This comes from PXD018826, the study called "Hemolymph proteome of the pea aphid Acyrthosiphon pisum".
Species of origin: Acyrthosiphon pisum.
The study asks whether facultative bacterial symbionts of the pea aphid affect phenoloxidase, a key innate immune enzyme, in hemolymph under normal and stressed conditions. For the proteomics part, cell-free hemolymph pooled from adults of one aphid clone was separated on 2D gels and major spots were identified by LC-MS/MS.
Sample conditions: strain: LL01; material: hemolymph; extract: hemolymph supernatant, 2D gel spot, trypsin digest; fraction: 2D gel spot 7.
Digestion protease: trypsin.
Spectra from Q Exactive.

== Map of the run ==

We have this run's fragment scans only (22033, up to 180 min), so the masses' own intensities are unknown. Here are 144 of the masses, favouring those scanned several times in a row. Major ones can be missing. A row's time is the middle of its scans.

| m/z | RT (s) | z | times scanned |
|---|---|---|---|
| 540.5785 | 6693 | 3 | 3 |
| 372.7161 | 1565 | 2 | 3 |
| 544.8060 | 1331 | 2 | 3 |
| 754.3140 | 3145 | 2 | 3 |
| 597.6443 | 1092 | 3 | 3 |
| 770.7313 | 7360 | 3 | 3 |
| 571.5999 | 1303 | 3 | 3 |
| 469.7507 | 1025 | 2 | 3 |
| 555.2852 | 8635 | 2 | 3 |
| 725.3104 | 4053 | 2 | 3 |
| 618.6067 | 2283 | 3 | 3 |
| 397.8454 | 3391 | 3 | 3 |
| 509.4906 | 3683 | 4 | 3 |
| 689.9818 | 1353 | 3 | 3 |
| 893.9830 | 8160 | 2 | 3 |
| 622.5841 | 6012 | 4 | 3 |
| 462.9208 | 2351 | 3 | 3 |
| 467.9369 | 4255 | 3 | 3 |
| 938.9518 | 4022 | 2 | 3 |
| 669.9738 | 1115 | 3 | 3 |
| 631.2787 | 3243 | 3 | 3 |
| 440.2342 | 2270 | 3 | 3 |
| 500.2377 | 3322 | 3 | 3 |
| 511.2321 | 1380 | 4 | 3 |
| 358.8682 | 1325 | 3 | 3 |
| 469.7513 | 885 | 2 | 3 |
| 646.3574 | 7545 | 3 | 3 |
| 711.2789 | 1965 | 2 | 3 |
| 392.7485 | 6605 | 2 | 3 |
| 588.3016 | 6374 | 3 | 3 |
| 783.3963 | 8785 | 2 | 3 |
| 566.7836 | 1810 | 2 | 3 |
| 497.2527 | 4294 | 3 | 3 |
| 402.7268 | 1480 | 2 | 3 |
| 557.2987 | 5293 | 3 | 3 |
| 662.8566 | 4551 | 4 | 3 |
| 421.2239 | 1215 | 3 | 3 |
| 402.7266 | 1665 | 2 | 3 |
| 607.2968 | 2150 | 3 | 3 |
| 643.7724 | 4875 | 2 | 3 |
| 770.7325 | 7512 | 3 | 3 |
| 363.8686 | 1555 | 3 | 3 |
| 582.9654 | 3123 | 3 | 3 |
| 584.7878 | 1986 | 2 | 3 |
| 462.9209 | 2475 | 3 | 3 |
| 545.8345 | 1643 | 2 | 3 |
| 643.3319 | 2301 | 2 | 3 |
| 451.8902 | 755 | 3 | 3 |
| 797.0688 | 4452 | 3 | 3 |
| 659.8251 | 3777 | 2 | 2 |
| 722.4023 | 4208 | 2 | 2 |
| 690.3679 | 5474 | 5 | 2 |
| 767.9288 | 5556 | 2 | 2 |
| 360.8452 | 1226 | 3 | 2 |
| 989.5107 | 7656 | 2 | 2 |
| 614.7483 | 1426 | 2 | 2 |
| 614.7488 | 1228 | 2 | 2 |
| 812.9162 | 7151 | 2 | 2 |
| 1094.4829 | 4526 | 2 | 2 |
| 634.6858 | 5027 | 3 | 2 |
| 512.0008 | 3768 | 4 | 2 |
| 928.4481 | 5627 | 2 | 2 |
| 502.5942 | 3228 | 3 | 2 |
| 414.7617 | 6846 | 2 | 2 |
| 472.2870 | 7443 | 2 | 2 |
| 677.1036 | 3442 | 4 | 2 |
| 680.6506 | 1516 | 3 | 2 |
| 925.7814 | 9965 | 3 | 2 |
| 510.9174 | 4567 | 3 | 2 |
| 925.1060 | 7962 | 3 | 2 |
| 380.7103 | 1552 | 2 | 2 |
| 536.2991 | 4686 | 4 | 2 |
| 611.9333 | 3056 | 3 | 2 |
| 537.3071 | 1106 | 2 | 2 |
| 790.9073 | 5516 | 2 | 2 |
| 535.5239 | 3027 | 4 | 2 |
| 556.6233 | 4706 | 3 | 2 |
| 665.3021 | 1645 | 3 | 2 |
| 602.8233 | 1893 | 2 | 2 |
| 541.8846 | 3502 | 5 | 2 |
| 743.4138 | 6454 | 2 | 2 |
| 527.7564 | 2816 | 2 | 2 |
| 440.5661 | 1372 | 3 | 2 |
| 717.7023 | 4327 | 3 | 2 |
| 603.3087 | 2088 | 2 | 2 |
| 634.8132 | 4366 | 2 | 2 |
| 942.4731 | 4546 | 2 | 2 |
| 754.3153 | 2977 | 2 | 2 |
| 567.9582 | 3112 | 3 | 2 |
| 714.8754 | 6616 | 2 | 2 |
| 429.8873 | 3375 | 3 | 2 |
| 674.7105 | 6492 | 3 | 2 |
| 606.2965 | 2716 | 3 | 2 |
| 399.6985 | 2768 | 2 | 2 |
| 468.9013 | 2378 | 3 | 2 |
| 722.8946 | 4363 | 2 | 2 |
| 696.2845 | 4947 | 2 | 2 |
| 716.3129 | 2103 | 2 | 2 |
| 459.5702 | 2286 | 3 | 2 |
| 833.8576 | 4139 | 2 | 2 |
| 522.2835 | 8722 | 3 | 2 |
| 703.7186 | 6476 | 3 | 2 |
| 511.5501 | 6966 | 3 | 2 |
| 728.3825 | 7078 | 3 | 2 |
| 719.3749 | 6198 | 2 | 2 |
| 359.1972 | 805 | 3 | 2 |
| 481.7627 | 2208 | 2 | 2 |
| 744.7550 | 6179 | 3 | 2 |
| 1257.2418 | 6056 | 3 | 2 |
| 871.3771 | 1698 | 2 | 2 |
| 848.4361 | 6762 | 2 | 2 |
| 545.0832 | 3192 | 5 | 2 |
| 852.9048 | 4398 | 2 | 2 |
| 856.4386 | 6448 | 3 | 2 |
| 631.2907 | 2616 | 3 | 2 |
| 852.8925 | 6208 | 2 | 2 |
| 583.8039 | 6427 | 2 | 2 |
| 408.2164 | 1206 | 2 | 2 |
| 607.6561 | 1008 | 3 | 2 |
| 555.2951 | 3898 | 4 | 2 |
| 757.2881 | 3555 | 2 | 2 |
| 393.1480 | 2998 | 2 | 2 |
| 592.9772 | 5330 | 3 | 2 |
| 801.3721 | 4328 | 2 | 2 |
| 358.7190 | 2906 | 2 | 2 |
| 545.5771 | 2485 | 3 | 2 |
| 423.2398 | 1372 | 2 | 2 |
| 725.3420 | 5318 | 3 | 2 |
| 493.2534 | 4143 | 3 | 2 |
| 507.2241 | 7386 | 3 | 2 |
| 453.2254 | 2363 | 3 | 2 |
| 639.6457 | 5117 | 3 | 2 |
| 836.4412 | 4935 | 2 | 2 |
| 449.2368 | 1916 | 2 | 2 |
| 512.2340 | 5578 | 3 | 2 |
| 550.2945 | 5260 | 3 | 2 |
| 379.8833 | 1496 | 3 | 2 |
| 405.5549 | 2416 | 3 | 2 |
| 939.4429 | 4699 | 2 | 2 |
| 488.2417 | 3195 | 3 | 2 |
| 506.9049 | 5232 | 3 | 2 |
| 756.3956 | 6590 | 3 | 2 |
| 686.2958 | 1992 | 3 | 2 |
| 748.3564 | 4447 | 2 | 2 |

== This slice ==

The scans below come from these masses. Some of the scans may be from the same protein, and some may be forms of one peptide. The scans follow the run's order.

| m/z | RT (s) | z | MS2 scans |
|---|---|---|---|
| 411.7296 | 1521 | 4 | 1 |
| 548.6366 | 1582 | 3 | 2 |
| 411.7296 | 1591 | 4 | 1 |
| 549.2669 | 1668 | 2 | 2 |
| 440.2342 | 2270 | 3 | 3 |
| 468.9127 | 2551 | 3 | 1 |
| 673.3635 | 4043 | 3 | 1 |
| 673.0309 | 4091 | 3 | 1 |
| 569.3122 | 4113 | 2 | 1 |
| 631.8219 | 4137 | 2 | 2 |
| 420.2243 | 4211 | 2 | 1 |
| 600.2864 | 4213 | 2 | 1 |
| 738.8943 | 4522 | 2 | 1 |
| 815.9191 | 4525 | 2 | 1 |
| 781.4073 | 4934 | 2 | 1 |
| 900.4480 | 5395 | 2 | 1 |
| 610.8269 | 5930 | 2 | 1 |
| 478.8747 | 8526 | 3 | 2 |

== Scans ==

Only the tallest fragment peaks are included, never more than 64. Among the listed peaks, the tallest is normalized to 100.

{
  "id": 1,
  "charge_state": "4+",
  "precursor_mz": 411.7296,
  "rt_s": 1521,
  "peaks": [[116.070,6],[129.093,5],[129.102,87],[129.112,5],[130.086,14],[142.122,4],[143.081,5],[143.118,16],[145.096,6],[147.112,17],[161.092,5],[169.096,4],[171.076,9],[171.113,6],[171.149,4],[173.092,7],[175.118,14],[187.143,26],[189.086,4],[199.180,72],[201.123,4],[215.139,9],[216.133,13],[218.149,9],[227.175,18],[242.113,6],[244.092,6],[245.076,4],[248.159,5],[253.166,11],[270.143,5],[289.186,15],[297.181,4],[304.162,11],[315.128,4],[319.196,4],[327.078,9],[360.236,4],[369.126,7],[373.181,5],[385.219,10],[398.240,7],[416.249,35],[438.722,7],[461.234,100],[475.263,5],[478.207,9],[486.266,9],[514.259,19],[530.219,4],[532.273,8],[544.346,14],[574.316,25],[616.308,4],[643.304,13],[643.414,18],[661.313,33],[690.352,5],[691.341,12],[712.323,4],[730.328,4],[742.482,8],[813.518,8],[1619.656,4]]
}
Peptide call: IRDEESTAVVKPATK
Assignment confidence: 99%
Fragment assignments: y1-18 at 129.102, y4 at 416.249, b4 at 514.259, y6 at 643.414, y1 at 147.112, y5 at 544.346, y1-17 at 130.086, b5 at 643.304, b2-17 at 253.166, b3 at 385.219, a4 at 486.266, y6^3 at 215.139, y7 at 742.482, y8 at 813.518, y4-18 at 398.240, y2-17^2 at 116.070, y2 at 248.159, b13-17^2 at 690.352, immonium R at 129.112, int(PAT) at 270.143, y3 at 319.196, b6 at 730.328, b6-18 at 712.323, int(RDEE) at 530.219

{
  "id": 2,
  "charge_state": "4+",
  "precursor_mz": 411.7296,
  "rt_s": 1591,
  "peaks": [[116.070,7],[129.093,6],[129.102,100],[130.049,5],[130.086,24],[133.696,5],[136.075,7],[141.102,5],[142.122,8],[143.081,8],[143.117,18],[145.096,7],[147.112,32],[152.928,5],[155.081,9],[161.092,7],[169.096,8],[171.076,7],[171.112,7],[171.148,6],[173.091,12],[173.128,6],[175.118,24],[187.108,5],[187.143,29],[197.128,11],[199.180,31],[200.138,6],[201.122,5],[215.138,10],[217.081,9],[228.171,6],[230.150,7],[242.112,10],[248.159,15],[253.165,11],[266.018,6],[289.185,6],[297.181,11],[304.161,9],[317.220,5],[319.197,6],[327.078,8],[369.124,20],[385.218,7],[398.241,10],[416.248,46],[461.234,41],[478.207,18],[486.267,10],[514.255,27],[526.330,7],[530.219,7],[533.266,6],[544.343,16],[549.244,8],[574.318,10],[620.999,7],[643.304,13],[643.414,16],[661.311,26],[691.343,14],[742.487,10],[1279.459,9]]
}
Same precursor as scan 1. The peaks in common include scan 1's b5, y1, y2, y3, y4, y5, y6 and y7.
Peptide call: IRDEESTAVVKPATK
Assignment confidence: 99%
Fragment assignments: y1-18 at 129.102, y4 at 416.248, y1 at 147.112, b4 at 514.255, y1-17 at 130.086, y5 at 544.343, y6 at 643.414, y2 at 248.159, b5 at 643.304, b2-17 at 253.165, y7 at 742.487, a4 at 486.267, y4-18 at 398.241, int(RDEE) at 530.219, b3 at 385.218, y5-18 at 526.330, y2-17^2 at 116.070, y2-18 at 230.150, y3 at 319.197

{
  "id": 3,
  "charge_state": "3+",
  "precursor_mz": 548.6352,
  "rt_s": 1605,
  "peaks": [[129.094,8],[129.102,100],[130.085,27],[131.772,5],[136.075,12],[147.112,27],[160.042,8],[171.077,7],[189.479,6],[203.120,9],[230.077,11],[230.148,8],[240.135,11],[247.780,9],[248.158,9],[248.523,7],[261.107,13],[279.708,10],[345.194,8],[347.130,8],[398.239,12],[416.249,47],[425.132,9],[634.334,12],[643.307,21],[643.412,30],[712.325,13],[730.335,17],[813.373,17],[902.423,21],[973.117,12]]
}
The same neutral mass as scan 1, at another charge. The peaks in common include that scan's b5, b6, y1, y2, y4 and y6.
Peptide call: IRDEESTAVVKPATK
Assignment confidence: 99%
Fragment assignments: y1-18 at 129.102, y4 at 416.249, y6 at 643.412, y1-17 at 130.085, y1 at 147.112, b5 at 643.307, b8 at 902.423, b6 at 730.335, b7-18 at 813.373, b6-18 at 712.325, y4-18 at 398.239, y2 at 248.158, y2-18 at 230.148

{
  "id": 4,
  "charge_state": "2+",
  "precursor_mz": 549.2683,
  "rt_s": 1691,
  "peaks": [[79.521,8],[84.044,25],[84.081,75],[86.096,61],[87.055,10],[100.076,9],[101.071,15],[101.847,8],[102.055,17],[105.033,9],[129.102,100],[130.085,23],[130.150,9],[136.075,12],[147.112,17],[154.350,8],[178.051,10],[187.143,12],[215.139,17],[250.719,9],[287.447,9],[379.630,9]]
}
Peptide call: not identified

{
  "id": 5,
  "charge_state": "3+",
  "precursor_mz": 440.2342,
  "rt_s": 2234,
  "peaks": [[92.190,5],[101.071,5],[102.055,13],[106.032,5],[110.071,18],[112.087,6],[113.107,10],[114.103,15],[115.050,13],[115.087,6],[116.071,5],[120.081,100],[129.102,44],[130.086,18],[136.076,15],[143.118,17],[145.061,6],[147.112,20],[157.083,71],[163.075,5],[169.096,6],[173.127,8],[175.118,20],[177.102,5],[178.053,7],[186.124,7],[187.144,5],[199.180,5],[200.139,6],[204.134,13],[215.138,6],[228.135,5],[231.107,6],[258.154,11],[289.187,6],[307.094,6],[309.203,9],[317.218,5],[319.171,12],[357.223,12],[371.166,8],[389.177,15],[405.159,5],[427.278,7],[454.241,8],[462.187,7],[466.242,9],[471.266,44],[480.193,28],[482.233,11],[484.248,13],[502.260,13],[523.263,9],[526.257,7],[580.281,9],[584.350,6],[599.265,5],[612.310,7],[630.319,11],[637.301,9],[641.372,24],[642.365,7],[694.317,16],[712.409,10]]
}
Peptide call: none found

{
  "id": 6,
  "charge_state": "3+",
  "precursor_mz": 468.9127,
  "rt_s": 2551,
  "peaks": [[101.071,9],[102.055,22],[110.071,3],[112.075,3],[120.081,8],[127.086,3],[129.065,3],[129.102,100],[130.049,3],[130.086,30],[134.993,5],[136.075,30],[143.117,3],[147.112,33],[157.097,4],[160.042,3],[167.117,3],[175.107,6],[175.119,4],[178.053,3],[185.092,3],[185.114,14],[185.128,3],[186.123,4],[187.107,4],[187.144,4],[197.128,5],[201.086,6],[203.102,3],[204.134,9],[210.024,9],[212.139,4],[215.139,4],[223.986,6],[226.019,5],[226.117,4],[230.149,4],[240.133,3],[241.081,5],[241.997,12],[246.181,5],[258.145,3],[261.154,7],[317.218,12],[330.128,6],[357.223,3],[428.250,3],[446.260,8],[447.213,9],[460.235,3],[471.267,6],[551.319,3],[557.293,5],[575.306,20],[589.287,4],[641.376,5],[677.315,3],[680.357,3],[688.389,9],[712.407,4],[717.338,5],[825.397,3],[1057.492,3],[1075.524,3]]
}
Peptide call: TTKEEQLEEAVK
Assignment confidence: 99%
Fragment assignments: y1-18 at 129.102, y1 at 147.112, y1-17 at 130.086, immonium E at 102.055, y5 at 575.306, y3 at 317.218, y6 at 688.389, immonium Q at 101.071, y4 at 446.260, a2 at 175.107, int(EEA) at 330.128, b6 at 717.338, y5-18 at 557.293, y2 at 246.181, b3-18^2 at 157.097, b5 at 589.287, y4-18 at 428.250, y9-17 at 1057.492, b2 at 203.102, b4 at 460.235, b2-18 at 185.092

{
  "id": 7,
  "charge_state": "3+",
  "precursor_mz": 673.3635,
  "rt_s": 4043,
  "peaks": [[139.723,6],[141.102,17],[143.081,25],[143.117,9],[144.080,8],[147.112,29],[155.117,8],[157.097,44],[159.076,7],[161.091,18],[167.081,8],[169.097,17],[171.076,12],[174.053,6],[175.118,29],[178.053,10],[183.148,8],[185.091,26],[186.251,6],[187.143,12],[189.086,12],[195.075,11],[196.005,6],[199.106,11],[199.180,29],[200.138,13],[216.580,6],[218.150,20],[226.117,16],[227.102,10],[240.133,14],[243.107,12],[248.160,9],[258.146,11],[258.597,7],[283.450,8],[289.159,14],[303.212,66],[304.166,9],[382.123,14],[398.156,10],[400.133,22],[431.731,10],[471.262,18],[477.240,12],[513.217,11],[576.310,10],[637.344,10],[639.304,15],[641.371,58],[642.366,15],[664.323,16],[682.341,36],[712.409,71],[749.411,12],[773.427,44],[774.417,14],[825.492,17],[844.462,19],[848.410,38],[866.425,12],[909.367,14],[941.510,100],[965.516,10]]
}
Peptide call: SPPEGTLPSPLPAGGAVADKR picked at isotope +1
Assignment confidence: 90%
Fragment assignments: y10 at 941.510, y2 at 303.212, y6-18 at 641.371, y8 at 773.427, a2 at 157.097, b9-18 at 848.410, b7 at 682.341, y1 at 175.118, b2 at 185.091, y9 at 844.462, y10^2 at 471.262, int(PA-28) at 141.102, int(PA) at 169.097, b7-18 at 664.323, int(PAG) at 226.117, y6-17 at 642.366, b9 at 866.425, int(PE-28) at 199.106, y20^2 at 965.516, int(PE) at 227.102, b2-18 at 167.081, int(GT) at 159.076

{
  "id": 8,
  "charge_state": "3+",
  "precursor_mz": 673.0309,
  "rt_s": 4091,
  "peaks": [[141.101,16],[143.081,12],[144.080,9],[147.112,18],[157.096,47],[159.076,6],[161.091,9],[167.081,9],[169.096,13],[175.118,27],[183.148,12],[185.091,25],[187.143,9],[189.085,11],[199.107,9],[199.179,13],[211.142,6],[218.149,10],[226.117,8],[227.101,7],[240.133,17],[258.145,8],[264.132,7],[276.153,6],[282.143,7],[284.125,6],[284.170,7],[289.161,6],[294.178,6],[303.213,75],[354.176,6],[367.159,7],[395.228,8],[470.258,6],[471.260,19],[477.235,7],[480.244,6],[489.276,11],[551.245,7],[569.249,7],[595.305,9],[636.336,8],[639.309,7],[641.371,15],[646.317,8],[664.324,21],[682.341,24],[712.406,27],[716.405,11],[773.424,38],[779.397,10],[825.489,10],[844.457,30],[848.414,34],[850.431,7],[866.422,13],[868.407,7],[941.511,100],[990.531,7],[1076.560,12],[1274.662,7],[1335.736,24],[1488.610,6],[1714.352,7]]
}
Peptide call: SPPEGTLPSPLPAGGAVADKR
Assignment confidence: 95%
Fragment assignments: y10 at 941.511, y2 at 303.213, a2 at 157.096, y8 at 773.424, b9-18 at 848.414, y9 at 844.457, y1 at 175.118, b2 at 185.091, y14 at 1335.736, b7 at 682.341, b7-18 at 664.324, y10^2 at 471.260, int(PA-28) at 141.101, y6-18 at 641.371, b9 at 866.422, int(PA) at 169.096, b11 at 1076.560, int(LP-28) at 183.148, y4 at 489.276, y7 at 716.405, b8 at 779.397, b2-18 at 167.081, int(PE-28) at 199.107, int(PPEGTL) at 595.305, int(PAG) at 226.117, int(LPSP) at 395.228, b3-18 at 264.132, b6 at 569.249, b6-18 at 551.245, b3 at 282.143, int(PE) at 227.101, int(PAGGA) at 354.176, int(GT) at 159.076, int(PEG) at 284.125, int(LP) at 211.142

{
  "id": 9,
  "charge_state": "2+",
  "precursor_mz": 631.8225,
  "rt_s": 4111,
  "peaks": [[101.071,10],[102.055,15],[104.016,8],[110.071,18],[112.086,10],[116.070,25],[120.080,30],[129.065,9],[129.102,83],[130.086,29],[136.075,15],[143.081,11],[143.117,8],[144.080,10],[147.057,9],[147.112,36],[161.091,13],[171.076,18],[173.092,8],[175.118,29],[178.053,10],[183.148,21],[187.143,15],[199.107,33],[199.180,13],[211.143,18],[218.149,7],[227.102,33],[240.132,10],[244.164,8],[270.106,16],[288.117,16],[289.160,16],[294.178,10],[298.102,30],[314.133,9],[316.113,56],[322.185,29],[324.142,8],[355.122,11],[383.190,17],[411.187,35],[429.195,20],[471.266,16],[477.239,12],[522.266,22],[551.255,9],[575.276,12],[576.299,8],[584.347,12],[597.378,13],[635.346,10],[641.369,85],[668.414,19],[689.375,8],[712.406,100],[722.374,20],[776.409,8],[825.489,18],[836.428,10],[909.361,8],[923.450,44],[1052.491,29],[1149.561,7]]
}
Peptide call: LPESNSIAEFR
Assignment confidence: 99%
Fragment assignments: y8 at 923.450, immonium F at 120.080, y9 at 1052.491, y1 at 175.118, y2 at 322.185, y4 at 522.266, a2 at 183.148, y6 at 722.374, b2 at 211.143, immonium E at 102.055, y10^2 at 575.276, y5 at 635.346, immonium R-17 at 112.086, int(PES) at 314.133

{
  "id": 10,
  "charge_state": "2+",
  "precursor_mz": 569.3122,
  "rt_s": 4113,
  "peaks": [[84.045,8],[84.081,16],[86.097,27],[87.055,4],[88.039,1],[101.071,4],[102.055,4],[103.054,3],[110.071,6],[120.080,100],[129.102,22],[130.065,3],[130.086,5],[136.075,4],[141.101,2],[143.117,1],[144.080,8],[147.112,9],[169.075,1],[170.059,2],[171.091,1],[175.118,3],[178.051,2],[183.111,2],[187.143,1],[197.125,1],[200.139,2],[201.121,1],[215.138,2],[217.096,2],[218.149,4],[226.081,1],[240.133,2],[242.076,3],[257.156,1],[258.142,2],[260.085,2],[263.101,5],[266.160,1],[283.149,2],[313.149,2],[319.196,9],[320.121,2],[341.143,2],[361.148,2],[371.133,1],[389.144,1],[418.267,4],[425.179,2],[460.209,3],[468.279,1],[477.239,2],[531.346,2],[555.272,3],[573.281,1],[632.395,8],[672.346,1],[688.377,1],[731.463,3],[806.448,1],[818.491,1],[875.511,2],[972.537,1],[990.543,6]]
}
Peptide call: FN[+0.9840]GSVTLVTAK
Assignment confidence: 99%
Fragment assignments: immonium F at 120.080, immonium L/I at 86.097, y1-18 at 129.102, immonium K-17 at 84.081, y3 at 319.196, y1 at 147.112, y6 at 632.395, y10 at 990.543, y1-17 at 130.086, b2 at 263.101, y2 at 218.149, y4 at 418.267, int(N[+0.9840]GS-18) at 242.076, y7 at 731.463, y9 at 875.511, int(TL) at 215.138, y2-18 at 200.139, int(N[+0.9840]GS) at 260.085, y5 at 531.346, b3 at 320.121, y8 at 818.491, int(TL-18) at 197.125, b4-18 at 389.144, y10-18 at 972.537, y2-17 at 201.121, int(TL-28) at 187.143

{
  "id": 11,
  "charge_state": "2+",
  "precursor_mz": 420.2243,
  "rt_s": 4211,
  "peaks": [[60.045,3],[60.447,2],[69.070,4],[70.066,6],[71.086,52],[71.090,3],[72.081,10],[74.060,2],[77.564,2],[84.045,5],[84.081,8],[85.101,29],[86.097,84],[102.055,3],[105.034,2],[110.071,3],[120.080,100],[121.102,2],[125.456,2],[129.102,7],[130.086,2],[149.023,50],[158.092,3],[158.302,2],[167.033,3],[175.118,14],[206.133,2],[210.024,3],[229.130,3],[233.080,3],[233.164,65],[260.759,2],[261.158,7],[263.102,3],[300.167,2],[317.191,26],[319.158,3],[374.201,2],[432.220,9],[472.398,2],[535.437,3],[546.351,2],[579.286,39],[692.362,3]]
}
Peptide call: FIFDAAR
Assignment confidence: 90%
Fragment assignments: immonium F at 120.080, immonium L/I at 86.097, a2 at 233.164, y5 at 579.286, y3 at 317.191, y1 at 175.118, y4 at 432.220, b2 at 261.158, y1-17 at 158.092, y2-17 at 229.130, int(FD) at 263.102, y6 at 692.362, y3-17 at 300.167

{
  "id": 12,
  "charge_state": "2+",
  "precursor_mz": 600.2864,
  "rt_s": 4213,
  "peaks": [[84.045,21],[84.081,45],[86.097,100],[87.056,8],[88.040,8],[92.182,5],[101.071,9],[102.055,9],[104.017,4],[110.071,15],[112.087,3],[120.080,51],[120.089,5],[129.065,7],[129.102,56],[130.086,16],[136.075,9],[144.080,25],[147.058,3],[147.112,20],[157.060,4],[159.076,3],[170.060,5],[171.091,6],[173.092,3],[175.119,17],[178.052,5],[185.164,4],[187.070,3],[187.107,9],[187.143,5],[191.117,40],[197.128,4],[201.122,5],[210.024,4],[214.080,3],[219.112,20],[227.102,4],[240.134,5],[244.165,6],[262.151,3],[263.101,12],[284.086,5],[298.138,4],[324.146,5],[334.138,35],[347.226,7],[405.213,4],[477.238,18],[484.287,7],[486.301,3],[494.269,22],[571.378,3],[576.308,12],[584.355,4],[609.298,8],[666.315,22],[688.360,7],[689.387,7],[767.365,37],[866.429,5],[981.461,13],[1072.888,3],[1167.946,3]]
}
Peptide call: AFDVTGN[+0.9840]GYVR
Assignment confidence: 99%
Fragment assignments: immonium F at 120.080, a2 at 191.117, y7 at 767.365, b3 at 334.138, y6 at 666.315, y4 at 494.269, b2 at 219.112, y4-17 at 477.238, y1 at 175.119, y9 at 981.461, immonium Y at 136.075, immonium D at 88.040, y5 at 609.298, y8 at 866.429, immonium R-17 at 112.087

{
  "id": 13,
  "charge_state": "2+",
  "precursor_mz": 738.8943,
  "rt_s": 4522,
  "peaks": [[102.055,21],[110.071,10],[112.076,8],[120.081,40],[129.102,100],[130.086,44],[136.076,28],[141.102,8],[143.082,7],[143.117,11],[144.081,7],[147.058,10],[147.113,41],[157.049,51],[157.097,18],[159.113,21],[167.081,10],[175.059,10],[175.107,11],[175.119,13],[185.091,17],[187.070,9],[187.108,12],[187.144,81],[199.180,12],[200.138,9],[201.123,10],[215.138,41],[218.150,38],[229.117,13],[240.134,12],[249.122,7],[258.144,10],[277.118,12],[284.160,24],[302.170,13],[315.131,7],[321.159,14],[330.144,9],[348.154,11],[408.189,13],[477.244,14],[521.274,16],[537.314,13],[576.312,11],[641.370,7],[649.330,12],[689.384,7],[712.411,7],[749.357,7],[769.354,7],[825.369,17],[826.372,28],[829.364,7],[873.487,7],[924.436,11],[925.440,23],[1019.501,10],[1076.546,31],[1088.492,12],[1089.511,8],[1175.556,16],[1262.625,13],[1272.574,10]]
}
Peptide call: TLSVGEQLQLSC[+71.0371]K
Assignment confidence: 90%
Fragment assignments: y1-18 at 129.102, a2 at 187.144, y1-17 at 130.086, y1 at 147.113, b2 at 215.138, y9 at 1076.546, b3-18 at 284.160, immonium E at 102.055, y4 at 521.274, y2 at 321.159, y11 at 1262.625, y3 at 408.189, b3 at 302.170, y5 at 649.330, y8 at 1019.501, int(GEQ) at 315.131

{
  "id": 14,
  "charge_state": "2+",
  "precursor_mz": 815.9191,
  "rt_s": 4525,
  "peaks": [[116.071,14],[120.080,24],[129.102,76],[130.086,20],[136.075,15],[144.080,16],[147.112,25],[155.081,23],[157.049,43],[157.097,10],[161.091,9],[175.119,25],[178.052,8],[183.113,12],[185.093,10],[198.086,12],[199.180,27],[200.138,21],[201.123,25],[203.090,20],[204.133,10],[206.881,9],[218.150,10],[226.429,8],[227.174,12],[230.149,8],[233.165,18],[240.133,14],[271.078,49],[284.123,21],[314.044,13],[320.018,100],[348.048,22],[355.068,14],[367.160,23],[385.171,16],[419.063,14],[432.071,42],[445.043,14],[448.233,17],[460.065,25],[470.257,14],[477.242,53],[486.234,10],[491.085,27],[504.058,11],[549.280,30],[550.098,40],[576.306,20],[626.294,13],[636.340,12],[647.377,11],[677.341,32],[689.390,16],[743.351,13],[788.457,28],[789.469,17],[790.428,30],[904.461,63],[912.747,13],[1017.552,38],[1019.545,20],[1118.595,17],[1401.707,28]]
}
Peptide call: EVPGETINLQTC[+71.0371]VR picked at isotope +1
Assignment confidence: 99%
Fragment assignments: y7 at 904.461, y8 at 1017.552, y5 at 677.341, y4 at 549.280, y6 at 790.428, y12 at 1401.707, a2 at 201.123, y1 at 175.119, int(PGE) at 284.123, y9 at 1118.595, y3 at 448.233, int(PGET) at 385.171

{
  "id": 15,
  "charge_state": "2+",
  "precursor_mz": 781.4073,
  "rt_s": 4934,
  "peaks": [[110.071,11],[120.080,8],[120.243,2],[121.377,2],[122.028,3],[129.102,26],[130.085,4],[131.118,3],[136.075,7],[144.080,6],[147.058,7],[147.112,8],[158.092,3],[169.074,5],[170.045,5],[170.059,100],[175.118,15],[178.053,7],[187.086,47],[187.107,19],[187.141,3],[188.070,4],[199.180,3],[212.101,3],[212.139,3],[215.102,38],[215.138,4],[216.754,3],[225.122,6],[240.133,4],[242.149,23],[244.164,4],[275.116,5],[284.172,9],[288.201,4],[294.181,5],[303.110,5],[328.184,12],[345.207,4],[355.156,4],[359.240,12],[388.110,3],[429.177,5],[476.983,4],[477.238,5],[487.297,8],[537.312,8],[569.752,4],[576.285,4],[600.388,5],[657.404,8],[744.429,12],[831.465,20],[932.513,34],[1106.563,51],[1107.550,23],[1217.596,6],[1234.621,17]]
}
Peptide call: DVIQC[+71.0371]TSSGLQAIR
Assignment confidence: 99%
Fragment assignments: y10 at 1106.563, b2 at 215.102, y9 at 932.513, y8 at 831.465, a2 at 187.107, y11 at 1234.621, y1 at 175.118, b3 at 328.184, y7 at 744.429, y3 at 359.240, y6 at 657.404, y4 at 487.297, y11-17 at 1217.596, y5 at 600.388, y2 at 288.201, y1-17 at 158.092

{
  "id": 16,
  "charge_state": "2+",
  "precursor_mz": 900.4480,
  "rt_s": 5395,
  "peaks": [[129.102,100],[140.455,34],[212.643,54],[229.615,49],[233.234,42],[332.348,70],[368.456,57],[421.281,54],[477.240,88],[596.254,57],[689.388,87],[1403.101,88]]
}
Peptide call: KQDYNDVFTAVSSTPK
Assignment confidence: 55%
Fragment assignments: y1-18 at 129.102, y7 at 689.388

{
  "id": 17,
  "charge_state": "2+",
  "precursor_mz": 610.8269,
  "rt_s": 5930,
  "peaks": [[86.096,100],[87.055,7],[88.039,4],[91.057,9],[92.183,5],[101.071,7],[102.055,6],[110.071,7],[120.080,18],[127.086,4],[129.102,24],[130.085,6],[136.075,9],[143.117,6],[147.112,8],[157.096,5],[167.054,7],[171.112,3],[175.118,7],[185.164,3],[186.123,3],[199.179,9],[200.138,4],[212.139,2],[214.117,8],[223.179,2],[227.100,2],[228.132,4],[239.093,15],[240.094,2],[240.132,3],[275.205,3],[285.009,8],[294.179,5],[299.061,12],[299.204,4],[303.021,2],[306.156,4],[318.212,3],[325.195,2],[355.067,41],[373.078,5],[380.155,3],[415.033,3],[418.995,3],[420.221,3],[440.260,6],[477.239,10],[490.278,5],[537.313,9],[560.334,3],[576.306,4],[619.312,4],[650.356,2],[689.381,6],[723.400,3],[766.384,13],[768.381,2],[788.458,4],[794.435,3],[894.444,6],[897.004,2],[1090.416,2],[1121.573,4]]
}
Peptide call: VGGLQFEALMR
Assignment confidence: 99%
Fragment assignments: immonium L/I at 86.096, a2 at 129.102, immonium F at 120.080, y6 at 766.384, b3 at 214.117, y1 at 175.118, immonium Q at 101.071, immonium E at 102.055, y7 at 894.444, int(GL-28) at 143.117, y4 at 490.278, b2 at 157.096, y10 at 1121.573, int(GGL) at 228.132, y2 at 306.156, int(GL) at 171.112, a3 at 186.123

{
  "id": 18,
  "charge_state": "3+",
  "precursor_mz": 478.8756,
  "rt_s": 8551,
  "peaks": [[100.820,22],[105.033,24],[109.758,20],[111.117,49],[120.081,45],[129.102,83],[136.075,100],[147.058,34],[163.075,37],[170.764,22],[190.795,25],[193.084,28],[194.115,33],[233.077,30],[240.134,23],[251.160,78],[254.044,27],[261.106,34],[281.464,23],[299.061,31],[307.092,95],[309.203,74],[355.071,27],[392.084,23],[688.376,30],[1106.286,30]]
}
Peptide call: KPNEDYHSSDDK
Assignment confidence: 50%
Fragment assignments: immonium Y at 136.075, y1-18 at 129.102

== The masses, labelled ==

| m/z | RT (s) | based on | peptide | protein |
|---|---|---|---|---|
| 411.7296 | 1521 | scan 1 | IRDEESTAVVKPATK | Fatty acid synthase (A0A8R2A2R4) |
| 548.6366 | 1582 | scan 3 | IRDEESTAVVKPATK | Fatty acid synthase (A0A8R2A2R4) |
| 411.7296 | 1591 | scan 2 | IRDEESTAVVKPATK | Fatty acid synthase (A0A8R2A2R4) |
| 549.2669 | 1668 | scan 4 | unknown | - |
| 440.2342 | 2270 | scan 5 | unknown | - |
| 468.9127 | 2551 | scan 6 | TTKEEQLEEAVK | Fatty acid synthase (A0A8R2A2R4) |
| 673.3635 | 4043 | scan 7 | SPPEGTLPSPLPAGGAVADKR picked at isotope +1 | Class II aldolase/adducin N-terminal domain-containing protein (A0A8R2B569) |
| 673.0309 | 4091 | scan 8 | SPPEGTLPSPLPAGGAVADKR | Class II aldolase/adducin N-terminal domain-containing protein (A0A8R2B569) |
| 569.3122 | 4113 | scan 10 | FN[+0.9840]GSVTLVTAK | Fatty acid synthase (A0A8R2A2R4) |
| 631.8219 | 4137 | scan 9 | LPESNSIAEFR | Fatty acid synthase (A0A8R2A2R4) |
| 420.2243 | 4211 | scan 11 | FIFDAAR | Class II aldolase/adducin N-terminal domain-containing protein (A0A8R2B569) |
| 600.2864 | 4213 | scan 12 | AFDVTGN[+0.9840]GYVR | Fatty acid synthase (A0A8R2A2R4) |
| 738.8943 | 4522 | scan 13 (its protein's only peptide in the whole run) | TLSVGEQLQLSC[+71.0371]K | Ig-like domain-containing protein (A0A8R2H416) (rests on one peptide) |
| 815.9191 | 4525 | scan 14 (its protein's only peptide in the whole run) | EVPGETINLQTC[+71.0371]VR picked at isotope +1 | Chitin-binding type-2 domain-containing protein (A0A8R2A0T4) (rests on one peptide) |
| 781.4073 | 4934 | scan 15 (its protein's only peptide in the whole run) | DVIQC[+71.0371]TSSGLQAIR | Chitin-binding type-2 domain-containing protein (A0A8R2A0T4) (rests on one peptide) |
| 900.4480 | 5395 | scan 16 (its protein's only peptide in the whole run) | KQDYNDVFTAVSSTPK (uncertain) | Aminopeptidase N (A0A8R2JQB8), if the peptide is right (rests on one peptide) |
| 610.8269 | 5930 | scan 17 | VGGLQFEALMR | Class II aldolase/adducin N-terminal domain-containing protein (A0A8R2B569) |
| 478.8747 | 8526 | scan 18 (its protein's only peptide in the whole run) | KPNEDYHSSDDK (uncertain) | BZIP domain-containing protein (A0A8R1VYH8), if the peptide is right (rests on one peptide) |

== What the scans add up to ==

- Scans 1, 2, 3, 6, 9, 10 and 12: 5 peptides of Fatty acid synthase (A0A8R2A2R4). These scans cover residues 45-55, 246-256, 1766-1780, 2287-2298 and 2333-2343 of its 2395 residues.
- Scans 7, 8, 11 and 17: 3 peptides of Class II aldolase/adducin N-terminal domain-containing protein (A0A8R2B569). These scans cover residues 323-350 and 353-363 of its 711 residues.
- Scans 14 and 15: 2 peptides of Chitin-binding type-2 domain-containing protein (A0A8R2A0T4). These scans cover residues 72-85 and 515-528 of its 545 residues.